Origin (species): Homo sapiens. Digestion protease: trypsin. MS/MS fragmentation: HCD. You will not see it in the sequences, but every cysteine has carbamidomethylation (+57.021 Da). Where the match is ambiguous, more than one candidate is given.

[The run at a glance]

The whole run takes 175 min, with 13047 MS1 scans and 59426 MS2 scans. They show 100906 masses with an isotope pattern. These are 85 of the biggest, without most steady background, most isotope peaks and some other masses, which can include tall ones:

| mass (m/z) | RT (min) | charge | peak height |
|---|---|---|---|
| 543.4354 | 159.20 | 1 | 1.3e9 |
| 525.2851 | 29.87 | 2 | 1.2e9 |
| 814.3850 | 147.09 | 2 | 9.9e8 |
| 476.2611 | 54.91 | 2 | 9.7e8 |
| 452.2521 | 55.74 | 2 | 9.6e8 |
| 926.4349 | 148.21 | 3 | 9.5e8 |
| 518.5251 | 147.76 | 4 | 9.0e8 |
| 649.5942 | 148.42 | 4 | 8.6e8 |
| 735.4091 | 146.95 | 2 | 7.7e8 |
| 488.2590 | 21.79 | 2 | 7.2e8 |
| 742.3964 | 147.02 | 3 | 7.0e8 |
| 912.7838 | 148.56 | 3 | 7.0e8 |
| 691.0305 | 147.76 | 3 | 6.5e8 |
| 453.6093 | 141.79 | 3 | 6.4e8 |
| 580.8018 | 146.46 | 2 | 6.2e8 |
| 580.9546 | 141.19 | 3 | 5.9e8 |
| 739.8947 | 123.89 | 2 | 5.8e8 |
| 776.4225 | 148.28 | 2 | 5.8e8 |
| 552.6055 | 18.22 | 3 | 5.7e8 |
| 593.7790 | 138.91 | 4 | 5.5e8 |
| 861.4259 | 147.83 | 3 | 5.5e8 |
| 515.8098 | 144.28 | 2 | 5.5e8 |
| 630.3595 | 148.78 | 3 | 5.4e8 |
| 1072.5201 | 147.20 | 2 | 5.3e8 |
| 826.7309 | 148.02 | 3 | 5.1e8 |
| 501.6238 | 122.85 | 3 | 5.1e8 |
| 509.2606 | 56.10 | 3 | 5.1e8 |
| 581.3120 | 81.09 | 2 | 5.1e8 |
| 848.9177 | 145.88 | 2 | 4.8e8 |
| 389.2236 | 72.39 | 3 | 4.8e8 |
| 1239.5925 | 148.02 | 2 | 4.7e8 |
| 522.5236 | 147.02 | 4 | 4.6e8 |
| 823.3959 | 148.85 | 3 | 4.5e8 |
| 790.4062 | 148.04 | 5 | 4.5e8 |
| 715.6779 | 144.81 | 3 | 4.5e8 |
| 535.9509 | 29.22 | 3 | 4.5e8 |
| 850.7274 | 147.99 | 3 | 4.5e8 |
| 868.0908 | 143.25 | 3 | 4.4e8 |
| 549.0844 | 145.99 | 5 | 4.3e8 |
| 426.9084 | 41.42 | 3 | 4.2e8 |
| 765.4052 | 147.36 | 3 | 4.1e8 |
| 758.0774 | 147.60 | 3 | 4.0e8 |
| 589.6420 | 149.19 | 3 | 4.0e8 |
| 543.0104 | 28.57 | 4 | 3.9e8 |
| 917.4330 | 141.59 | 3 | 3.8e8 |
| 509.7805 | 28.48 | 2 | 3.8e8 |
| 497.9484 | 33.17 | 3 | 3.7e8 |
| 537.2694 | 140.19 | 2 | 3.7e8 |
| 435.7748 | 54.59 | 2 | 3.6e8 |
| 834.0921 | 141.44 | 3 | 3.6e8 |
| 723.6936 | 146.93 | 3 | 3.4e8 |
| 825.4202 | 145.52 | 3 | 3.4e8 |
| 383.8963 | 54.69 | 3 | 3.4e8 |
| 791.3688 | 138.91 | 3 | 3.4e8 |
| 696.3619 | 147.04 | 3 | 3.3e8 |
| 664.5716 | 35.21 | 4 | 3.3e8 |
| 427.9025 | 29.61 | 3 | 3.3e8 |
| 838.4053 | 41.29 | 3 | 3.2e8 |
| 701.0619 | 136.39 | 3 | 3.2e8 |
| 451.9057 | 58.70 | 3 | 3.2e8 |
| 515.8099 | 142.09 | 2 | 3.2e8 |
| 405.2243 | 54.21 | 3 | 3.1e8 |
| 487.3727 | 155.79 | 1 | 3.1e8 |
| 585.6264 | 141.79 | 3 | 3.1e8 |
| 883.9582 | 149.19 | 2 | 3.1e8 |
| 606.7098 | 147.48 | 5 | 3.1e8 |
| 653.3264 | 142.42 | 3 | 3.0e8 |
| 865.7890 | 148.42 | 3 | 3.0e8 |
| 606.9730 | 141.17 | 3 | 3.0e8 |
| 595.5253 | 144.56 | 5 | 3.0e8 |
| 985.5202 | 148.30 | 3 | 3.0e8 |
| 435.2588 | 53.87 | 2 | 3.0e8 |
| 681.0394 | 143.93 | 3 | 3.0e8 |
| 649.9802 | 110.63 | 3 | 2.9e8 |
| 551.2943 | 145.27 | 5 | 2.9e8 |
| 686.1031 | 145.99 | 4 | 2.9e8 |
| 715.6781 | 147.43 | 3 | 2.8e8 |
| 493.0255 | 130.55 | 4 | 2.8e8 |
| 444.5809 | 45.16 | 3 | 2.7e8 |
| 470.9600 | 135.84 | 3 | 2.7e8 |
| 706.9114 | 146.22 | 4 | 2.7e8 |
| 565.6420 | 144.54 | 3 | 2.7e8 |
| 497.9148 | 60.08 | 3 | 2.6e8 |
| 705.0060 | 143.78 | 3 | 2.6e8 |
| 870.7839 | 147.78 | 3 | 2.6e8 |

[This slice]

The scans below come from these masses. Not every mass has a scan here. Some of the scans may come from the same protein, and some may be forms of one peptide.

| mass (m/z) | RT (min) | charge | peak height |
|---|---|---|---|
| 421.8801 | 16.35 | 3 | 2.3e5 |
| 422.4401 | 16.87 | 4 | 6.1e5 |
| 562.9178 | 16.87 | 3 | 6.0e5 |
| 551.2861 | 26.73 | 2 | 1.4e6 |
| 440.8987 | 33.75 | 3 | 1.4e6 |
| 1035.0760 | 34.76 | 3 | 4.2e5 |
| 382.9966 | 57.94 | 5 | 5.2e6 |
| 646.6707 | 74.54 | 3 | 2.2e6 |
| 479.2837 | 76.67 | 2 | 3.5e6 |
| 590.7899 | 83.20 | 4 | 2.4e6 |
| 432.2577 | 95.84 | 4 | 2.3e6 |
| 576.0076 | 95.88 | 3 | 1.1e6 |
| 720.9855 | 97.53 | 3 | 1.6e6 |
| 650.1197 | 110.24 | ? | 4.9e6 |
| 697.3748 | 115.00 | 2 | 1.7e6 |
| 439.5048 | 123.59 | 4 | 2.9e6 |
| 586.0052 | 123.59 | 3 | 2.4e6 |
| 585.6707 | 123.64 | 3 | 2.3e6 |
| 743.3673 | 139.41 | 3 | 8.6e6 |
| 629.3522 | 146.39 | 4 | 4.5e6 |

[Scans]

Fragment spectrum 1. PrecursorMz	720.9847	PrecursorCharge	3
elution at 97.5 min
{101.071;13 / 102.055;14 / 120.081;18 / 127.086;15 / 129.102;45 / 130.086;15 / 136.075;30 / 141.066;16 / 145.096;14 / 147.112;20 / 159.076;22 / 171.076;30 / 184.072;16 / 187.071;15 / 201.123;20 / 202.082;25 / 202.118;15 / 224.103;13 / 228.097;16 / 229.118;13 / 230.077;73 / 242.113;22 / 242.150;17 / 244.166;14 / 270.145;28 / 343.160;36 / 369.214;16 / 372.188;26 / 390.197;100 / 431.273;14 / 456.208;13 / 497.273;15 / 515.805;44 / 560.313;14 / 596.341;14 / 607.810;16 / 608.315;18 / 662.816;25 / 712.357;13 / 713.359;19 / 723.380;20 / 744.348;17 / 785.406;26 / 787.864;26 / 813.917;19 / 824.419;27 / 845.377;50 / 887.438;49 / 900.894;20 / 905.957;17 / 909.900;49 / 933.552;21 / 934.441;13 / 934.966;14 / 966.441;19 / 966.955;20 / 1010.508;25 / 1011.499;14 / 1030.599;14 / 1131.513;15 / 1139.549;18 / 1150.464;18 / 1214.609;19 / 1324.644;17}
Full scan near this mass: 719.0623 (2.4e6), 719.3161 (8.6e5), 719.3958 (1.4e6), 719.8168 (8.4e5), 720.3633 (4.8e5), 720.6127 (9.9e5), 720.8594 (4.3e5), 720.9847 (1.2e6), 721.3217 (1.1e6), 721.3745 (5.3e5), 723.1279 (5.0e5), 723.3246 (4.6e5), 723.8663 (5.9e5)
Annotation:
ion	m/z
y1 +K	147.11
y3 +QR	431.27
y4 +E	560.31
y5 +Y	723.38
y6 +T	824.42
y7 +W	1010.51
y8 +E	1139.55
y10^2+ +GQ	662.82
y11^2+ +Y	744.35
y12^2+ +S	787.86
y13^2+ +D	845.38
y14^2+ +E	909.90
y15^2+ +L	966.44
b2 +ND	230.08
b3 +L	343.16
y1-H2O	129.10
y1-NH3	130.09
y14-H2O^2+	900.89
a2	202.08
imm(Q)	101.07
imm(E)	102.06
imm(Y)	136.08
What it could be:
1) NDLEDSYGQEWTYEQRK [99%]
Source protein: Sodium/potassium-transporting ATPase subunit alpha-2 (ATP1A2, P50993)

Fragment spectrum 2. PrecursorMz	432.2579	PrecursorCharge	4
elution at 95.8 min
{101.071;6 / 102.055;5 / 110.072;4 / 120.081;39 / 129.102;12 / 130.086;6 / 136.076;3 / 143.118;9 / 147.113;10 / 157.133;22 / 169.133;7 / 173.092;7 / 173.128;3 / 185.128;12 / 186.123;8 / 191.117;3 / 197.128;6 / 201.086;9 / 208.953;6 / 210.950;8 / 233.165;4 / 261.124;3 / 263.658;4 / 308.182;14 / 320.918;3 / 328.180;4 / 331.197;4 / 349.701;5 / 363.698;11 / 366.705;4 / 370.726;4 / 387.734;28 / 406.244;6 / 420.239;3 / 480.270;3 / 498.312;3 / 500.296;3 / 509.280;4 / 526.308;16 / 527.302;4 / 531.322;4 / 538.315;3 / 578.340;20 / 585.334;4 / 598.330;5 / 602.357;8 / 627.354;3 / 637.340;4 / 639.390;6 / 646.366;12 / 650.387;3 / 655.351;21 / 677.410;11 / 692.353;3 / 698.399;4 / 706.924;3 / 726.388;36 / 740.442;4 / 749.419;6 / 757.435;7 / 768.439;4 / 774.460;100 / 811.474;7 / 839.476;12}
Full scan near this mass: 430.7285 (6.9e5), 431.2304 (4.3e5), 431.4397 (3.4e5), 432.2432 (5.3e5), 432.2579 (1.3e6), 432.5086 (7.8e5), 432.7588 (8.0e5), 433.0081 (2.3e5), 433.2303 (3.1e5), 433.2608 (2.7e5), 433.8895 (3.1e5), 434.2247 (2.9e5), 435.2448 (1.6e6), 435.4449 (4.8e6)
Annotation:
ion	m/z
y1 +K	147.11
y4 +FRQ	578.34
y5 +V	677.41
y6 +P	774.46
y6^2+	387.73
y10^2+	650.39
y11^2+ +I	706.92
y13^3+ +AE	538.32
b2 +LA	185.13
b7	839.48
b7^2+	420.24
b13^3+	527.30
y1-H2O	129.10
y1-NH3	130.09
y6-NH3	757.44
a2	157.13
a7	811.47
internal-PV-CO	169.13
internal-AE-CO	173.09
internal-PV	197.13
internal-AE	201.09
internal-PVFR	500.30
internal-IRQQ	526.31
imm(Q)	101.07
imm(E)	102.06
imm(F)	120.08
What it could be:
1) LAEIRQQIPVFRQK [99%]
Source protein: Omega-amidase NIT2 (NIT2, Q9NQR4)

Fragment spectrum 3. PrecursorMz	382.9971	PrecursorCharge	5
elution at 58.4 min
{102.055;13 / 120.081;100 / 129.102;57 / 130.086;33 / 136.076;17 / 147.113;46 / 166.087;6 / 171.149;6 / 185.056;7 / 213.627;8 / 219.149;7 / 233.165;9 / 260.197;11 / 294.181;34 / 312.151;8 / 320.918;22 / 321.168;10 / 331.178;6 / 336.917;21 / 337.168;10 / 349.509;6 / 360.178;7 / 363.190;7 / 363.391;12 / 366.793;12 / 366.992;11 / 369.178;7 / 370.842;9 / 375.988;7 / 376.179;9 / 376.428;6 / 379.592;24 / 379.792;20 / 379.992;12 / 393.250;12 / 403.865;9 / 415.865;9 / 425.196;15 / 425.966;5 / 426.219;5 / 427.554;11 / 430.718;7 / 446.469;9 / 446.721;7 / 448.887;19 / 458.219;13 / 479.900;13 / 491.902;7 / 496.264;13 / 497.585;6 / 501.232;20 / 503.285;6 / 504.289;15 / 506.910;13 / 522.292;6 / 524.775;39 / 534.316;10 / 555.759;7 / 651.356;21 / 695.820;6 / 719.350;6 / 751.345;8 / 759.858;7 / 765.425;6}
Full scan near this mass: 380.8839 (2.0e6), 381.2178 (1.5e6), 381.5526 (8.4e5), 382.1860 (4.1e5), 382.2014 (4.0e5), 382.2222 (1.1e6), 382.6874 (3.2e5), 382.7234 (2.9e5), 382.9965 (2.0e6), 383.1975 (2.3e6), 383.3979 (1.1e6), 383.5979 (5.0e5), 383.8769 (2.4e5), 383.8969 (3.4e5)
Annotation: none
What it could be: unidentified

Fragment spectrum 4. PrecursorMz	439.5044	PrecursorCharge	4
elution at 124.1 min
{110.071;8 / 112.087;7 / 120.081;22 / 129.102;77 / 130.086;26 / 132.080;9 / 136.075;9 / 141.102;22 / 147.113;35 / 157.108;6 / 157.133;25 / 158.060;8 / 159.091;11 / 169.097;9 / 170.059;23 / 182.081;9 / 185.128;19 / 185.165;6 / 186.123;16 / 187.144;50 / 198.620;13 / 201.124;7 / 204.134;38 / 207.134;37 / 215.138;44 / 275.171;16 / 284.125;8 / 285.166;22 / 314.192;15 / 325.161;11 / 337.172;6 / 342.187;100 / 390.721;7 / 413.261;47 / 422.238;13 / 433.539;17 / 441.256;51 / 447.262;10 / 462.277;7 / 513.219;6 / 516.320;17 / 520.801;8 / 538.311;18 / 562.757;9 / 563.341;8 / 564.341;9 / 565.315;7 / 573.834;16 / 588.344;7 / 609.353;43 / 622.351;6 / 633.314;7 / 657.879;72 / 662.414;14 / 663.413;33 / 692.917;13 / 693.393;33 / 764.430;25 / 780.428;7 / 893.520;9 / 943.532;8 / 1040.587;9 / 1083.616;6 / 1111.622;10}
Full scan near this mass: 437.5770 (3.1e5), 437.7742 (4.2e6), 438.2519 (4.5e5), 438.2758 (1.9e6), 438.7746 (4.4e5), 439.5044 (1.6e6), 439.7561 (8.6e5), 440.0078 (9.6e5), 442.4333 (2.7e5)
Annotation:
ion	m/z
y1 +K	147.11
y2 +G	204.13
y3 +A	275.17
y4 +F	422.24
y9^2+	516.32
y10^2+ +D	573.83
y12^2+ +PA	657.88
b2 +RQ	285.17
b3 +G	342.19
b4 +V	441.26
b5 +P	538.31
y1-H2O	129.10
y1-NH3	130.09
y2-H2O	186.12
y10-NH3^2+	565.32
b3-NH3	325.16
a3	314.19
a4	413.26
internal-PA-CO	141.10
internal-PA	169.10
internal-PAD	284.13
imm(R-NH3)	112.09
imm(F)	120.08
What it could be:
1) RQGVPADQLRVIFAGK [99%]
Source protein: E3 ubiquitin-protein ligase parkin (PRKN, O60260)

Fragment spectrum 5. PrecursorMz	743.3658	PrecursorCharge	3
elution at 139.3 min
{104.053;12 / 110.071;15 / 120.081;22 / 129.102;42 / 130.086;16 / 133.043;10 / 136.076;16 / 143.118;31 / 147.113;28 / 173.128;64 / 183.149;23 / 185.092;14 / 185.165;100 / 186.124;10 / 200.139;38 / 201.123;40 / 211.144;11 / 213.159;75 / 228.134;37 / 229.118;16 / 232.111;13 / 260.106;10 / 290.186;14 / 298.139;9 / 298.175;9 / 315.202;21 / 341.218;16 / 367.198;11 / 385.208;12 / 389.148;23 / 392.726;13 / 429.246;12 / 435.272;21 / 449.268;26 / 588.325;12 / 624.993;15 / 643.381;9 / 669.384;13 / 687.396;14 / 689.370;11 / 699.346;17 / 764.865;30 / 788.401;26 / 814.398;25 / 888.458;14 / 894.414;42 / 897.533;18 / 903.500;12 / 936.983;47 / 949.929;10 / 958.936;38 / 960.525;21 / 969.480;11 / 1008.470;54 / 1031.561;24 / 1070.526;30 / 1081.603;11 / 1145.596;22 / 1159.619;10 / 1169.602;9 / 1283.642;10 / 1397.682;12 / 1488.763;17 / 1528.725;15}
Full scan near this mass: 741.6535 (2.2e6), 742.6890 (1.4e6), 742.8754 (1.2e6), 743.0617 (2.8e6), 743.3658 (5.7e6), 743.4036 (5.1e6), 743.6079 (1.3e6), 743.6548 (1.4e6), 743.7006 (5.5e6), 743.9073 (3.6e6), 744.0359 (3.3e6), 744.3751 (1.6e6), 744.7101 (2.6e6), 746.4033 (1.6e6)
Annotation:
ion	m/z
y1 +K	147.11
y7	969.48
y8 +T	1070.53
y9 +V	1169.60
y10 +N	1283.64
y11 +N	1397.68
y11^2+	699.35
y12 +M	1528.73
y12^2+	764.87
y13^2+ +V	814.40
y14^2+ +C	894.41
y15^2+ +E	958.94
y16^2+ +V	1008.47
b2 +LV	213.16
y1-H2O	129.10
y1-NH3	130.09
y15-H2O^2+	949.93
a2	185.17
internal-VEC	389.15
imm(M)	104.05
imm(C(cam))	133.04
imm(Y)	136.08
What it could be:
1) LVVECVMNNVTCTRIYEK [99%]
Source protein: Fatty acid-binding protein 5 (FABP5, Q01469)

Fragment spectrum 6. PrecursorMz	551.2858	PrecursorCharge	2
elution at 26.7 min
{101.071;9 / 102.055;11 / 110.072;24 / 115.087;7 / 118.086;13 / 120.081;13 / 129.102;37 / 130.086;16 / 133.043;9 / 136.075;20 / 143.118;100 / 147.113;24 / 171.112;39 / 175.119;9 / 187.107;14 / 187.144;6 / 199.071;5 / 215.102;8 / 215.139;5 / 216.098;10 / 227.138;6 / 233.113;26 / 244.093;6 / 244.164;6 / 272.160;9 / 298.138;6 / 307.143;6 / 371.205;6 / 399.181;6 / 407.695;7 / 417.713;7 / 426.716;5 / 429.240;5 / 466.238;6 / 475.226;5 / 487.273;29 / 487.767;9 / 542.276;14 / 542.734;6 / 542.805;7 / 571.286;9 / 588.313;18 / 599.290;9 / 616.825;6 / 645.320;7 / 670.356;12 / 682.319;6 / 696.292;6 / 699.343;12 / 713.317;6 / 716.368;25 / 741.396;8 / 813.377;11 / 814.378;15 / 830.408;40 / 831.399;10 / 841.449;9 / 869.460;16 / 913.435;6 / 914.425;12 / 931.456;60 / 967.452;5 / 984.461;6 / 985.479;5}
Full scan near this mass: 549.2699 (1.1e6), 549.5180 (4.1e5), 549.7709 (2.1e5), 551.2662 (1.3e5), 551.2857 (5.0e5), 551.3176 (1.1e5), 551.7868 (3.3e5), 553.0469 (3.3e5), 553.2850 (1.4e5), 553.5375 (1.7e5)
Annotation:
ion	m/z
y1 +V	118.09
y2 +D	233.11
y5 +RAQ	588.31
y6 +Q	716.37
y7 +N	830.41
y8 +T	931.46
y8^2+	466.24
b2 +GL	171.11
b3 +T	272.16
b6 +NQR	670.36
b7 +A	741.40
b7^2+	371.21
b8 +Q	869.46
y2-H2O	215.10
y5-NH3	571.29
y6-NH3	699.34
y7-NH3	813.38
y8-H2O	913.44
y8-NH3	914.43
b8-NH3^2+	426.72
b9-NH3	967.45
a2	143.12
a3	244.16
p-H2O^2+	542.28
internal-LT-CO	187.14
internal-LT	215.14
internal-TN	216.10
internal-QD	244.09
imm(Q)	101.07
What it could be:
1) GLTNQRAQDV [99%]
Source protein: Sodium/potassium-transporting ATPase subunit alpha-2 (ATP1A2, P50993)

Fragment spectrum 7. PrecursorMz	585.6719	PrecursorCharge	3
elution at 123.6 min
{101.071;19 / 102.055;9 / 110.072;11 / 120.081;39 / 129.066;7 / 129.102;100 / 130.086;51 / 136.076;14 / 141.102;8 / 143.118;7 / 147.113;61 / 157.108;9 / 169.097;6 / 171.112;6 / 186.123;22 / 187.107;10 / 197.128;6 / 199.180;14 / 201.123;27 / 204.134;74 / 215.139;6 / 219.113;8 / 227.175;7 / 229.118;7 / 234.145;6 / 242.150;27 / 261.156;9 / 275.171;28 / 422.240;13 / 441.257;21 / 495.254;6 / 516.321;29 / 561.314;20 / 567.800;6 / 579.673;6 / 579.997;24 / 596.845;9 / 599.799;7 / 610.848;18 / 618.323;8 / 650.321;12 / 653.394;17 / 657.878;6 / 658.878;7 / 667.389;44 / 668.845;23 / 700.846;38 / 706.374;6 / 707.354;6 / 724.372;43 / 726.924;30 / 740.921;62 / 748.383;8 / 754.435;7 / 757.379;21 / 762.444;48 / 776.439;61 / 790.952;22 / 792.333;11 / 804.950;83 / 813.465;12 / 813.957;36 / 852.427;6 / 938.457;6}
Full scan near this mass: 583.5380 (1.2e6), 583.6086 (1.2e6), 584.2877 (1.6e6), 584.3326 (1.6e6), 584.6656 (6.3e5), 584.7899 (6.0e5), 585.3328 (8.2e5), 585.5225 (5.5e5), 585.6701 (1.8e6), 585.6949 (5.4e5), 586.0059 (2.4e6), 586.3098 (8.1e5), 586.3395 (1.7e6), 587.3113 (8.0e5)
Same neutral mass as scan 4, in a different charge state. The peaks in common include that scan's b4, y1, y2, y3, y4, y9^2+ and y12^2+.
Annotation:
ion	m/z
y1 +K	147.11
y2 +G	204.13
y3 +A	275.17
y4 +F	422.24
y9^2+	516.32
y12^2+ +PAD	657.88
b4	441.26
b7 +PAD	724.37
b8 +Q	852.43
b10^2+ +LR	561.31
b11^2+ +V	610.85
b12^2+ +I	667.39
b13^2+ +F	740.92
b14^2+ +A	776.44
b15^2+ +G	804.95
y1-H2O	129.10
y1-NH3	130.09
y2-H2O	186.12
y2-NH3	187.11
y14-H2O^2+	726.92
y15-H2O^2+	790.95
b12-NH3^2+	658.88
p-H2O^3+	579.67
p-NH3^3+	580.00
internal-AG	129.07
internal-PA-CO	141.10
internal-PA	169.10
internal-VP	197.13
internal-FA	219.11
internal-QL	242.15
imm(Q)	101.07
imm(F)	120.08
What it could be:
1) RQGVPADQLRVIFAGK [99%]
Source protein: E3 ubiquitin-protein ligase parkin (PRKN, O60260)

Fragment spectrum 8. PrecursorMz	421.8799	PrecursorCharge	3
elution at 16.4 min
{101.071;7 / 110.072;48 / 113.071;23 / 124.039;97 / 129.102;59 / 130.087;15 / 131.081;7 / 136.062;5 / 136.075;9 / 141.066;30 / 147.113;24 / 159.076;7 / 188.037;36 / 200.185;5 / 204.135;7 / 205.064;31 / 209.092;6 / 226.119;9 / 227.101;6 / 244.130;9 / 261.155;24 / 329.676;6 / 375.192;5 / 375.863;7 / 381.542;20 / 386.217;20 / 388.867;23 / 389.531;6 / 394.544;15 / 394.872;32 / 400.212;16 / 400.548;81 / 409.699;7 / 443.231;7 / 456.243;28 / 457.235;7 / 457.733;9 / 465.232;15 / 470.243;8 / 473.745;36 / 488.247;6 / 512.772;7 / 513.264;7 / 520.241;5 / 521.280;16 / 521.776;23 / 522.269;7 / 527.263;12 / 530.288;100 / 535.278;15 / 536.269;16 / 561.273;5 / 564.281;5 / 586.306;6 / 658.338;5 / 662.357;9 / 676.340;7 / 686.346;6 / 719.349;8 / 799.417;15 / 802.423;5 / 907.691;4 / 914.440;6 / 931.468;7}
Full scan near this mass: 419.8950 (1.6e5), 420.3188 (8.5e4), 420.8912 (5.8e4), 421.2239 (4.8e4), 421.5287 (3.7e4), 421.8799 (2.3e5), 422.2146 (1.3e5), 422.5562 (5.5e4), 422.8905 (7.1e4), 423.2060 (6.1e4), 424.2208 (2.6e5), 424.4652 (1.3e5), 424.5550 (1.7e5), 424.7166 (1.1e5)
Annotation:
ion	m/z
y1 +K	147.11
y2 +N	261.16
y2^2+	131.08
y4 +YH	561.27
y6 +GT	719.35
y8^2+ +AR	473.75
y9^2+ +L	530.29
b2 +GM[Oxidation]	205.06
y1-H2O	129.10
y1-NH3	130.09
y2-NH3	244.13
y8-NH3^2+	465.23
y9-H2O^2+	521.28
y9-NH3^2+	521.78
b2-CH4SO	141.07
b8-CH4SO	802.42
p-CH4SO^3+	400.55
internal-ARGT	386.22
imm(H)	110.07
imm(Y)	136.08
What it could be:
1) GM[Oxidation]LARGTYHNK [99%]
Source protein: Rho GDP-dissociation inhibitor 2 (ARHGDIB, P52566)

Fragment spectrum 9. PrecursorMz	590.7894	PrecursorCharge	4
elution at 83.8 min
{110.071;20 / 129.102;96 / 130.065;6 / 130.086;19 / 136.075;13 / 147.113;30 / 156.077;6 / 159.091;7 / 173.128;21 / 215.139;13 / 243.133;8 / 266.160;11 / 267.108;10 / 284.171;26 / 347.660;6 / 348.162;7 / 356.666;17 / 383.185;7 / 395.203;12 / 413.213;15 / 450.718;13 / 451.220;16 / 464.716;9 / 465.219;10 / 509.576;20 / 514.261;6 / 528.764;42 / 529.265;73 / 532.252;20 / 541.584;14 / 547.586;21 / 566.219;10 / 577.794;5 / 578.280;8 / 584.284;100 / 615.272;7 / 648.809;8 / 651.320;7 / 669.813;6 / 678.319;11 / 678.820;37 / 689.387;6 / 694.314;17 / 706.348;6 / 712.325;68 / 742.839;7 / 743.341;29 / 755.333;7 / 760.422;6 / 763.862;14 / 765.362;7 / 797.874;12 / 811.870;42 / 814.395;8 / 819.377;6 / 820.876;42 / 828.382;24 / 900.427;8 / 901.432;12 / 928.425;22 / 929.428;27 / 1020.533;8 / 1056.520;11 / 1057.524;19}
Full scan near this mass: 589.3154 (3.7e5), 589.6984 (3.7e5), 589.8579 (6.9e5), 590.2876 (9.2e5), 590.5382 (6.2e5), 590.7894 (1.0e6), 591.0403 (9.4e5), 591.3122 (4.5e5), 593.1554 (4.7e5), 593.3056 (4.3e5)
Annotation: none
What it could be: not identified

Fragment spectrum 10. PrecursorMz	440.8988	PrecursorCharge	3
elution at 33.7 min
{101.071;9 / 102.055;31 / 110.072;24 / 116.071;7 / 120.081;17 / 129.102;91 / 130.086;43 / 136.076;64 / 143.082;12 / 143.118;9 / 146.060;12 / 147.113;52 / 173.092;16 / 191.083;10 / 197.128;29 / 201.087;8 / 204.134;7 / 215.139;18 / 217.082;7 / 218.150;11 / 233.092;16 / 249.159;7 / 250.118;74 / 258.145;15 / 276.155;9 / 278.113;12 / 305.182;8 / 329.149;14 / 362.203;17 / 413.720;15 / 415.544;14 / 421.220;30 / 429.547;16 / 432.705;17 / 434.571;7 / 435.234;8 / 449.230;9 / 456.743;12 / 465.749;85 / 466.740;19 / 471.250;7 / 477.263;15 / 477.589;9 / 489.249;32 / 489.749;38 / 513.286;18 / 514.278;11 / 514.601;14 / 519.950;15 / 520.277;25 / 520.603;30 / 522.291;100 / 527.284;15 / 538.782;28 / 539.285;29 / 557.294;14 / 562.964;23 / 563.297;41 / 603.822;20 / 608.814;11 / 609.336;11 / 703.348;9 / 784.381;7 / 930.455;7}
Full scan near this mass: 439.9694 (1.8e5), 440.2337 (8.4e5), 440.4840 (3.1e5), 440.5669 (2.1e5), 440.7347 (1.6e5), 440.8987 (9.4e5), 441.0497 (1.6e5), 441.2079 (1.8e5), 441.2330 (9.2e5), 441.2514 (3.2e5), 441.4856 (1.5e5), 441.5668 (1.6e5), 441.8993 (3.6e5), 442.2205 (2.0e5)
Annotation:
ion	m/z
y1 +K	147.11
y2 +A	218.15
y3 +S	305.18
y4 +G	362.20
y7 +FGH	703.35
y9^2+ +AR	465.75
y10^2+ +I	522.29
y11^2+ +Y	603.82
b2 +NY	278.11
y1-H2O	129.10
y1-NH3	130.09
y4-NH3^2+	173.09
y8-H2O^2+	421.22
y9-H2O^2+	456.74
y10-H2O^2+	513.29
a2	250.12
imm(H)	110.07
imm(F)	120.08
imm(Y)	136.08
What it could be:
1) NYIARFGHGSAK [99%]
Source protein: ATP-binding cassette sub-family F member 2 (ABCF2, Q9UG63)

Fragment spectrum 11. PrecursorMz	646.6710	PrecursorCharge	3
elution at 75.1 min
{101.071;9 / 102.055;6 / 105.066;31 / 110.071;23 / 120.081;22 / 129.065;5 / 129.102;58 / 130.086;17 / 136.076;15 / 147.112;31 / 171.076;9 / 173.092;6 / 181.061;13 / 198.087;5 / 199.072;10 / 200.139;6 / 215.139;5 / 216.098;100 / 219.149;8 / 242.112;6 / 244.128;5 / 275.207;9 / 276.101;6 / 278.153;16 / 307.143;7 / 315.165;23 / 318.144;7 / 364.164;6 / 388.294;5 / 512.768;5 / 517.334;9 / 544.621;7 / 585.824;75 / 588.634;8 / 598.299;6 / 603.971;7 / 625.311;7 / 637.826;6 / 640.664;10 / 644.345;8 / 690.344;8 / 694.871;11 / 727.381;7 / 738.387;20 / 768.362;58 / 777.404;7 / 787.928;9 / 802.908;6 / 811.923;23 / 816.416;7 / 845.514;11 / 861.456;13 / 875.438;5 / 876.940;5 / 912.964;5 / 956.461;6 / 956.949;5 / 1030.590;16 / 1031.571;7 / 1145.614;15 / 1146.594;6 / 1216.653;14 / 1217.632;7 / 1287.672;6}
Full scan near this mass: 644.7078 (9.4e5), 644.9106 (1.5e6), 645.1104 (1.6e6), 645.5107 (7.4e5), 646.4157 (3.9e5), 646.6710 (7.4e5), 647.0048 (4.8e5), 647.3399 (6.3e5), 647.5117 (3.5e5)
Annotation:
ion	m/z
y1 +K	147.11
y2 +C	307.14
y3 +G	364.16
y10^2+	585.82
y13^2+ +PAD	727.38
b8	768.36
b15^2+	787.93
y1-H2O	129.10
y1-NH3	130.09
p-H2O^3+	640.66
imm(H)	110.07
What it could be:
1) GGDRVPADLRIISSHGCK [90%]
Source protein: Sodium/potassium-transporting ATPase subunit alpha-2 (ATP1A2, P50993)

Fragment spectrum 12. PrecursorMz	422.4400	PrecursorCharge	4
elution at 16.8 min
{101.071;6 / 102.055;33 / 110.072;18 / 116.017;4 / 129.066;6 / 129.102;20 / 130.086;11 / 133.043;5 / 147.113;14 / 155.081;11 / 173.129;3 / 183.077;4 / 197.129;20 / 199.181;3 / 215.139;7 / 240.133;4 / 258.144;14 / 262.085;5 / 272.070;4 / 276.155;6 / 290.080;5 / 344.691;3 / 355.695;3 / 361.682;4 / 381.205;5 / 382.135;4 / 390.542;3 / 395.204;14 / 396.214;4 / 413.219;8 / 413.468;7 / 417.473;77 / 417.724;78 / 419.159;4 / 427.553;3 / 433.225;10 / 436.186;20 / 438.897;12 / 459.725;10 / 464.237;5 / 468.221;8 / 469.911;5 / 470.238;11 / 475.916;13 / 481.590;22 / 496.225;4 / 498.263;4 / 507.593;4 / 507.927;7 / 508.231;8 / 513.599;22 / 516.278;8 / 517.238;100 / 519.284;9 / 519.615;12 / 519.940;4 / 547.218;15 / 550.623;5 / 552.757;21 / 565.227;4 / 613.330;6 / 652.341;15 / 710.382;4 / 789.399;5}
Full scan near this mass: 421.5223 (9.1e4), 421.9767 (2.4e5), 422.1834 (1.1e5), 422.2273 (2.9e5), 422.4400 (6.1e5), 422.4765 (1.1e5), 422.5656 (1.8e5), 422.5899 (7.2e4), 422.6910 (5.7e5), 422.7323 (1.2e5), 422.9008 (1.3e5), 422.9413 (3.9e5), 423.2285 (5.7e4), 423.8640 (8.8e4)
Annotation:
ion	m/z
y1 +K	147.11
y2 +E	276.16
y3 +C	436.19
y4 +E	565.23
y12^3+	496.23
y1-H2O	129.10
y1-NH3	130.09
y2-H2O	258.14
y3-NH3	419.16
y4-H2O	547.22
b2-H2O	183.08
b4-H2O	468.22
b6-H2O	652.34
b7-H2O	789.40
b7-H2O^2+	395.20
b8-H2O^2+	459.73
b9-H2O^2+	517.24
b10-H2O^2+	552.76
a1	102.06
internal-EC-CO	262.09
internal-EC-H2O	272.07
internal-EC	290.08
internal-HED	382.14
imm(H)	110.07
imm(C(cam))	133.04
What it could be:
1) EAERLAHEDAECEK [90%]
Source protein: ATP-binding cassette sub-family F member 2 (ABCF2, Q9UG63)

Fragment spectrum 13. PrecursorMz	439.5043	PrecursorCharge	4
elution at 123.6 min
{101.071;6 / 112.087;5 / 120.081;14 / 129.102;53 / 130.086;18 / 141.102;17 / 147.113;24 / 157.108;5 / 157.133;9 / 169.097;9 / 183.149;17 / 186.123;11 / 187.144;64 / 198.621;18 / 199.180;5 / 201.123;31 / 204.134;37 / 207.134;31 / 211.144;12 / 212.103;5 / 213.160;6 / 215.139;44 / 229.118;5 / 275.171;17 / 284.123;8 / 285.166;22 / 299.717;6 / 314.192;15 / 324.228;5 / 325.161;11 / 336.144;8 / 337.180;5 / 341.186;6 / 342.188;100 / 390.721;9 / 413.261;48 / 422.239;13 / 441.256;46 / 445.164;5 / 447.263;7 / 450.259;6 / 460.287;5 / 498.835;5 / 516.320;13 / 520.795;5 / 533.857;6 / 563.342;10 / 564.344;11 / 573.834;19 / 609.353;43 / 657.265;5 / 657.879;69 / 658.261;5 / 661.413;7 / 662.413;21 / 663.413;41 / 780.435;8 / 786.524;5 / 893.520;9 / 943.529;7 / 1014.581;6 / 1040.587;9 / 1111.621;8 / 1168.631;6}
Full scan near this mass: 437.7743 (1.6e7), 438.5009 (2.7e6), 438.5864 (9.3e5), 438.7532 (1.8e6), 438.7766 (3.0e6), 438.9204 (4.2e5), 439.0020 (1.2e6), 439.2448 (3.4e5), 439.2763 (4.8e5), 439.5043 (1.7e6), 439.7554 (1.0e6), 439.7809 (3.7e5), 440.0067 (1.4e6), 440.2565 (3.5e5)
Same precursor as scan 4. The peaks in common include that scan's b4, y1, y2, y3, y4, y9^2+, y10^2+ and y12^2+.
Annotation:
ion	m/z
y1 +K	147.11
y2 +G	204.13
y3 +A	275.17
y4 +F	422.24
y9^2+	516.32
y10^2+ +D	573.83
y12^2+ +PA	657.88
b2 +RQ	285.17
b3 +G	342.19
b4 +V	441.26
y1-H2O	129.10
y1-NH3	130.09
y2-H2O	186.12
b3-NH3	325.16
a3	314.19
a4	413.26
internal-PA-CO	141.10
internal-PA	169.10
internal-VI	213.16
internal-PAD	284.12
imm(Q)	101.07
imm(R-NH3)	112.09
imm(F)	120.08
What it could be:
1) RQGVPADQLRVIFAGK [99%]
Source protein: E3 ubiquitin-protein ligase parkin (PRKN, O60260)

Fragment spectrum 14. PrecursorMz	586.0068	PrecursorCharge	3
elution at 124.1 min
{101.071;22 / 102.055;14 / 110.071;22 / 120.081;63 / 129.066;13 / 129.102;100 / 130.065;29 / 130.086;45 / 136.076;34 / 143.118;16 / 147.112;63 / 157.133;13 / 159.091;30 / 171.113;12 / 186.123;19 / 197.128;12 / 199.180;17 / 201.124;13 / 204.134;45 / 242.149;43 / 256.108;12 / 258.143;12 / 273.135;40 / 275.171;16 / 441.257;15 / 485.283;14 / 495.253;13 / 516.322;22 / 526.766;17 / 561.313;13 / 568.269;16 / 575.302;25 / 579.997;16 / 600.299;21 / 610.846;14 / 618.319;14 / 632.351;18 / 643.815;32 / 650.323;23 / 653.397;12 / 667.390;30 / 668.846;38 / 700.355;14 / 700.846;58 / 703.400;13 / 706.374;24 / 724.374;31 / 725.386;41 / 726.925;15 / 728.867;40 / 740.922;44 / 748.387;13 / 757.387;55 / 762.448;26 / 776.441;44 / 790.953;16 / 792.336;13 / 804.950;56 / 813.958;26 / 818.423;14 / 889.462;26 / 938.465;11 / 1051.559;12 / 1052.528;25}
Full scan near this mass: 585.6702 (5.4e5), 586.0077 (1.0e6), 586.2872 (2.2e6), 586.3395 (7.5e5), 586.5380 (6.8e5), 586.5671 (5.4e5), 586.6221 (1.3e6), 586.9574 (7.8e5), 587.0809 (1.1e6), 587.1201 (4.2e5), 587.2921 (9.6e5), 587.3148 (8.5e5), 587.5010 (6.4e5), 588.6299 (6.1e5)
Annotation:
ion	m/z
y1 +K	147.11
y2 +G	204.13
y3 +A	275.17
y9^2+	516.32
b4	441.26
b7 +PAD	724.37
b10^2+ +QLR	561.31
b11^2+ +V	610.85
b12^2+ +I	667.39
b13^2+ +F	740.92
b14^2+ +A	776.44
b15^2+ +G	804.95
y1-H2O	129.10
y1-NH3	130.09
y2-H2O	186.12
y3-NH3	258.14
y14-H2O^2+	726.93
y15-H2O^2+	790.95
p-NH3^3+	580.00
imm(Q)	101.07
imm(F)	120.08
What it could be:
1) RQGVPADQLRVIFAGK isolated at M+1 [99%]
Source protein: E3 ubiquitin-protein ligase parkin (PRKN, O60260)

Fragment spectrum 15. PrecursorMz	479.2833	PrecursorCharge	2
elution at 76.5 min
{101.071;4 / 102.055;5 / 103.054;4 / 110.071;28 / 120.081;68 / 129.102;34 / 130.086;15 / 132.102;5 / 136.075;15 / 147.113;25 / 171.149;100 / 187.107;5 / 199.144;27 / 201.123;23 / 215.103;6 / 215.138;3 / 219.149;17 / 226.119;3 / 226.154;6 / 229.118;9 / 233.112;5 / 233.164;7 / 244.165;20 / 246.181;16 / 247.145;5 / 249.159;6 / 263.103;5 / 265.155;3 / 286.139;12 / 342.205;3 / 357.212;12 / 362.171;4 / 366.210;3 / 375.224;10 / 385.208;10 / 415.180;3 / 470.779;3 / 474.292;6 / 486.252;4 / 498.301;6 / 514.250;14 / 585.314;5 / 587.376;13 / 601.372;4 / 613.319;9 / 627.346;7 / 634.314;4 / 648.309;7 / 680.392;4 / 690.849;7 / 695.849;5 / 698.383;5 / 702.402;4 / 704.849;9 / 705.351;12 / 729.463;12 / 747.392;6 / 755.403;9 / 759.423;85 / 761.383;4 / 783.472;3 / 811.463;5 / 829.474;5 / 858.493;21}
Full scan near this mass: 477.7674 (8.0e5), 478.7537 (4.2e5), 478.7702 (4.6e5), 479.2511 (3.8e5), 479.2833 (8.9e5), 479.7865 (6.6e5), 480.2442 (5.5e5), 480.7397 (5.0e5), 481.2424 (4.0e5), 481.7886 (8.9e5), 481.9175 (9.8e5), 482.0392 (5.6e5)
Annotation:
ion	m/z
y1 +K	147.11
y2 +V	246.18
y3 +E	375.22
y4 +V	474.29
y5 +L	587.38
y6 +D	702.40
y7 +G	759.42
y8 +V	858.49
b2 +VV	199.14
b8	811.46
y1-H2O	129.10
y1-NH3	130.09
y3-H2O	357.21
a2	171.15
internal-DL-CO	201.12
internal-DL	229.12
internal-GDL	286.14
internal-LVE	342.21
internal-VGDL	385.21
imm(E)	102.06
What it could be:
1) VVGDLVEVK [80%]
2) VVGDIVEVK [20%]
The I/L forms fit the peaks equally well.
Source protein: Sodium/potassium-transporting ATPase subunit alpha-2 (ATP1A2, P50993) (or a close relative)

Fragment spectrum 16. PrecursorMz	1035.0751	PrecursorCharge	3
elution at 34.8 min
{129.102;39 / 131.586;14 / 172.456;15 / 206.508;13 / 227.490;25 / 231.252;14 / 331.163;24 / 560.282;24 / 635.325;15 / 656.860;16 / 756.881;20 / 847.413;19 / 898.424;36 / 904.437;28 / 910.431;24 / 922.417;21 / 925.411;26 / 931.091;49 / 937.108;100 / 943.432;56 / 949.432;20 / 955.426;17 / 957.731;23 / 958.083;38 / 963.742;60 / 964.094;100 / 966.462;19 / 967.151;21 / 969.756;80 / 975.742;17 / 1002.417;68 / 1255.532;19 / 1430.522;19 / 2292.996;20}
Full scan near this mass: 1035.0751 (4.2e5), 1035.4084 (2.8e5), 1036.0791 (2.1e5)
Annotation: none
What it could be: no peptide assigned

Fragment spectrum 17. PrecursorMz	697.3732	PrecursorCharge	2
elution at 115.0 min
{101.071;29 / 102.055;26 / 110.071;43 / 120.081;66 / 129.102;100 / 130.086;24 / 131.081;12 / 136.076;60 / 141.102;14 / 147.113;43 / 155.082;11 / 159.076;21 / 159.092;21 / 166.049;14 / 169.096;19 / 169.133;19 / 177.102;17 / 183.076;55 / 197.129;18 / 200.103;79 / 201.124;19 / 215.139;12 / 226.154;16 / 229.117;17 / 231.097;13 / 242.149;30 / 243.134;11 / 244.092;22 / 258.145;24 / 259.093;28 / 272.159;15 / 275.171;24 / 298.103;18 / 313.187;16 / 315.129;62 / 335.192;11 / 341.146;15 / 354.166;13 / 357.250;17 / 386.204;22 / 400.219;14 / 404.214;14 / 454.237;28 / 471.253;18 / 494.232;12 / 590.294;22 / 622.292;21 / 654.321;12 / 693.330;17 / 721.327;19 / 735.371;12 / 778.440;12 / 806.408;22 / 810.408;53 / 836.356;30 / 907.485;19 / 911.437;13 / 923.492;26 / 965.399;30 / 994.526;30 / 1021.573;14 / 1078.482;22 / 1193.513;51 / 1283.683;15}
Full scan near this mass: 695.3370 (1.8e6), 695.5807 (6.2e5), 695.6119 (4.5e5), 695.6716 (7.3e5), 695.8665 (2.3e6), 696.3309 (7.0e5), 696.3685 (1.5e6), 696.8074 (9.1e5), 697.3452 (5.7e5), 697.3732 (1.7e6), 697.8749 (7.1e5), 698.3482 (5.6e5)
Annotation:
ion	m/z
y4	454.24
y6 +EA	654.32
y8 +GV	810.41
y9 +I	923.49
y10 +A	994.53
b2 +SA	159.08
b3 +L	272.16
b4 +Q	400.22
b5 +A	471.25
y7-H2O	735.37
a2	131.08
imm(Q)	101.07
imm(E)	102.06
imm(H)	110.07
What it could be:
1) SALQAIGVEAHQAV [99%]
Source protein: Phospholysine phosphohistidine inorganic pyrophosphate phosphatase (LHPP, Q9H008)

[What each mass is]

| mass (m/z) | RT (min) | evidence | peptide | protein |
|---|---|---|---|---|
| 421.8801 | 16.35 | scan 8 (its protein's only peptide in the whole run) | GM[Oxidation]LARGTYHNK | ARHGDIB (rests on one peptide) |
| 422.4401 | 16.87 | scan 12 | EAERLAHEDAECEK | ABCF2 |
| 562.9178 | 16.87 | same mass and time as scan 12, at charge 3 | EAERLAHEDAECEK | ABCF2 |
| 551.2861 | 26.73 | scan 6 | GLTNQRAQDV | ATP1A2 |
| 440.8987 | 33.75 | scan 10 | NYIARFGHGSAK | ABCF2 |
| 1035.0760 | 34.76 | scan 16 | unlabelled | - |
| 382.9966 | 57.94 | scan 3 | unlabelled | - |
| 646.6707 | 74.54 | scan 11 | GGDRVPADLRIISSHGCK | ATP1A2 |
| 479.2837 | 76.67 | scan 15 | VVGDLVEVK (I or L uncertain) | ATP1A2 (or a close relative) |
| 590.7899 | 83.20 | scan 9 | unlabelled | - |
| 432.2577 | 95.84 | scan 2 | LAEIRQQIPVFRQK | NIT2 |
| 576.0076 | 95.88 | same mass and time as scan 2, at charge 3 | LAEIRQQIPVFRQK | NIT2 |
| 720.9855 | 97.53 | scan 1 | NDLEDSYGQEWTYEQRK | ATP1A2 |
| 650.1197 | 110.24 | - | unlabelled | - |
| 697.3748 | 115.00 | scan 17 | SALQAIGVEAHQAV | LHPP |
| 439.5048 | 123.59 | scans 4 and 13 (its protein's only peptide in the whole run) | RQGVPADQLRVIFAGK | PRKN (rests on one peptide) |
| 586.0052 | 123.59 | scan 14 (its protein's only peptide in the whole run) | RQGVPADQLRVIFAGK isolated at M+1 | PRKN (rests on one peptide) |
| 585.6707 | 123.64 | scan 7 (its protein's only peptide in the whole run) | RQGVPADQLRVIFAGK | PRKN (rests on one peptide) |
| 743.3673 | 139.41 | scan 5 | LVVECVMNNVTCTRIYEK | FABP5 |
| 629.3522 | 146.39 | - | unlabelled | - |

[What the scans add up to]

- Scans 1, 6, 11 and 15: 4 peptides of Sodium/potassium-transporting ATPase subunit alpha-2 (ATP1A2, P50993). These scans cover residues 60-69, 184-210 and 893-909 of its 1020 residues. 1 of the peptides could also come from a close relative.
- Scans 10 and 12: 2 peptides of ATP-binding cassette sub-family F member 2 (ABCF2, Q9UG63). These scans cover residues 175-188 and 340-351 of its 623 residues.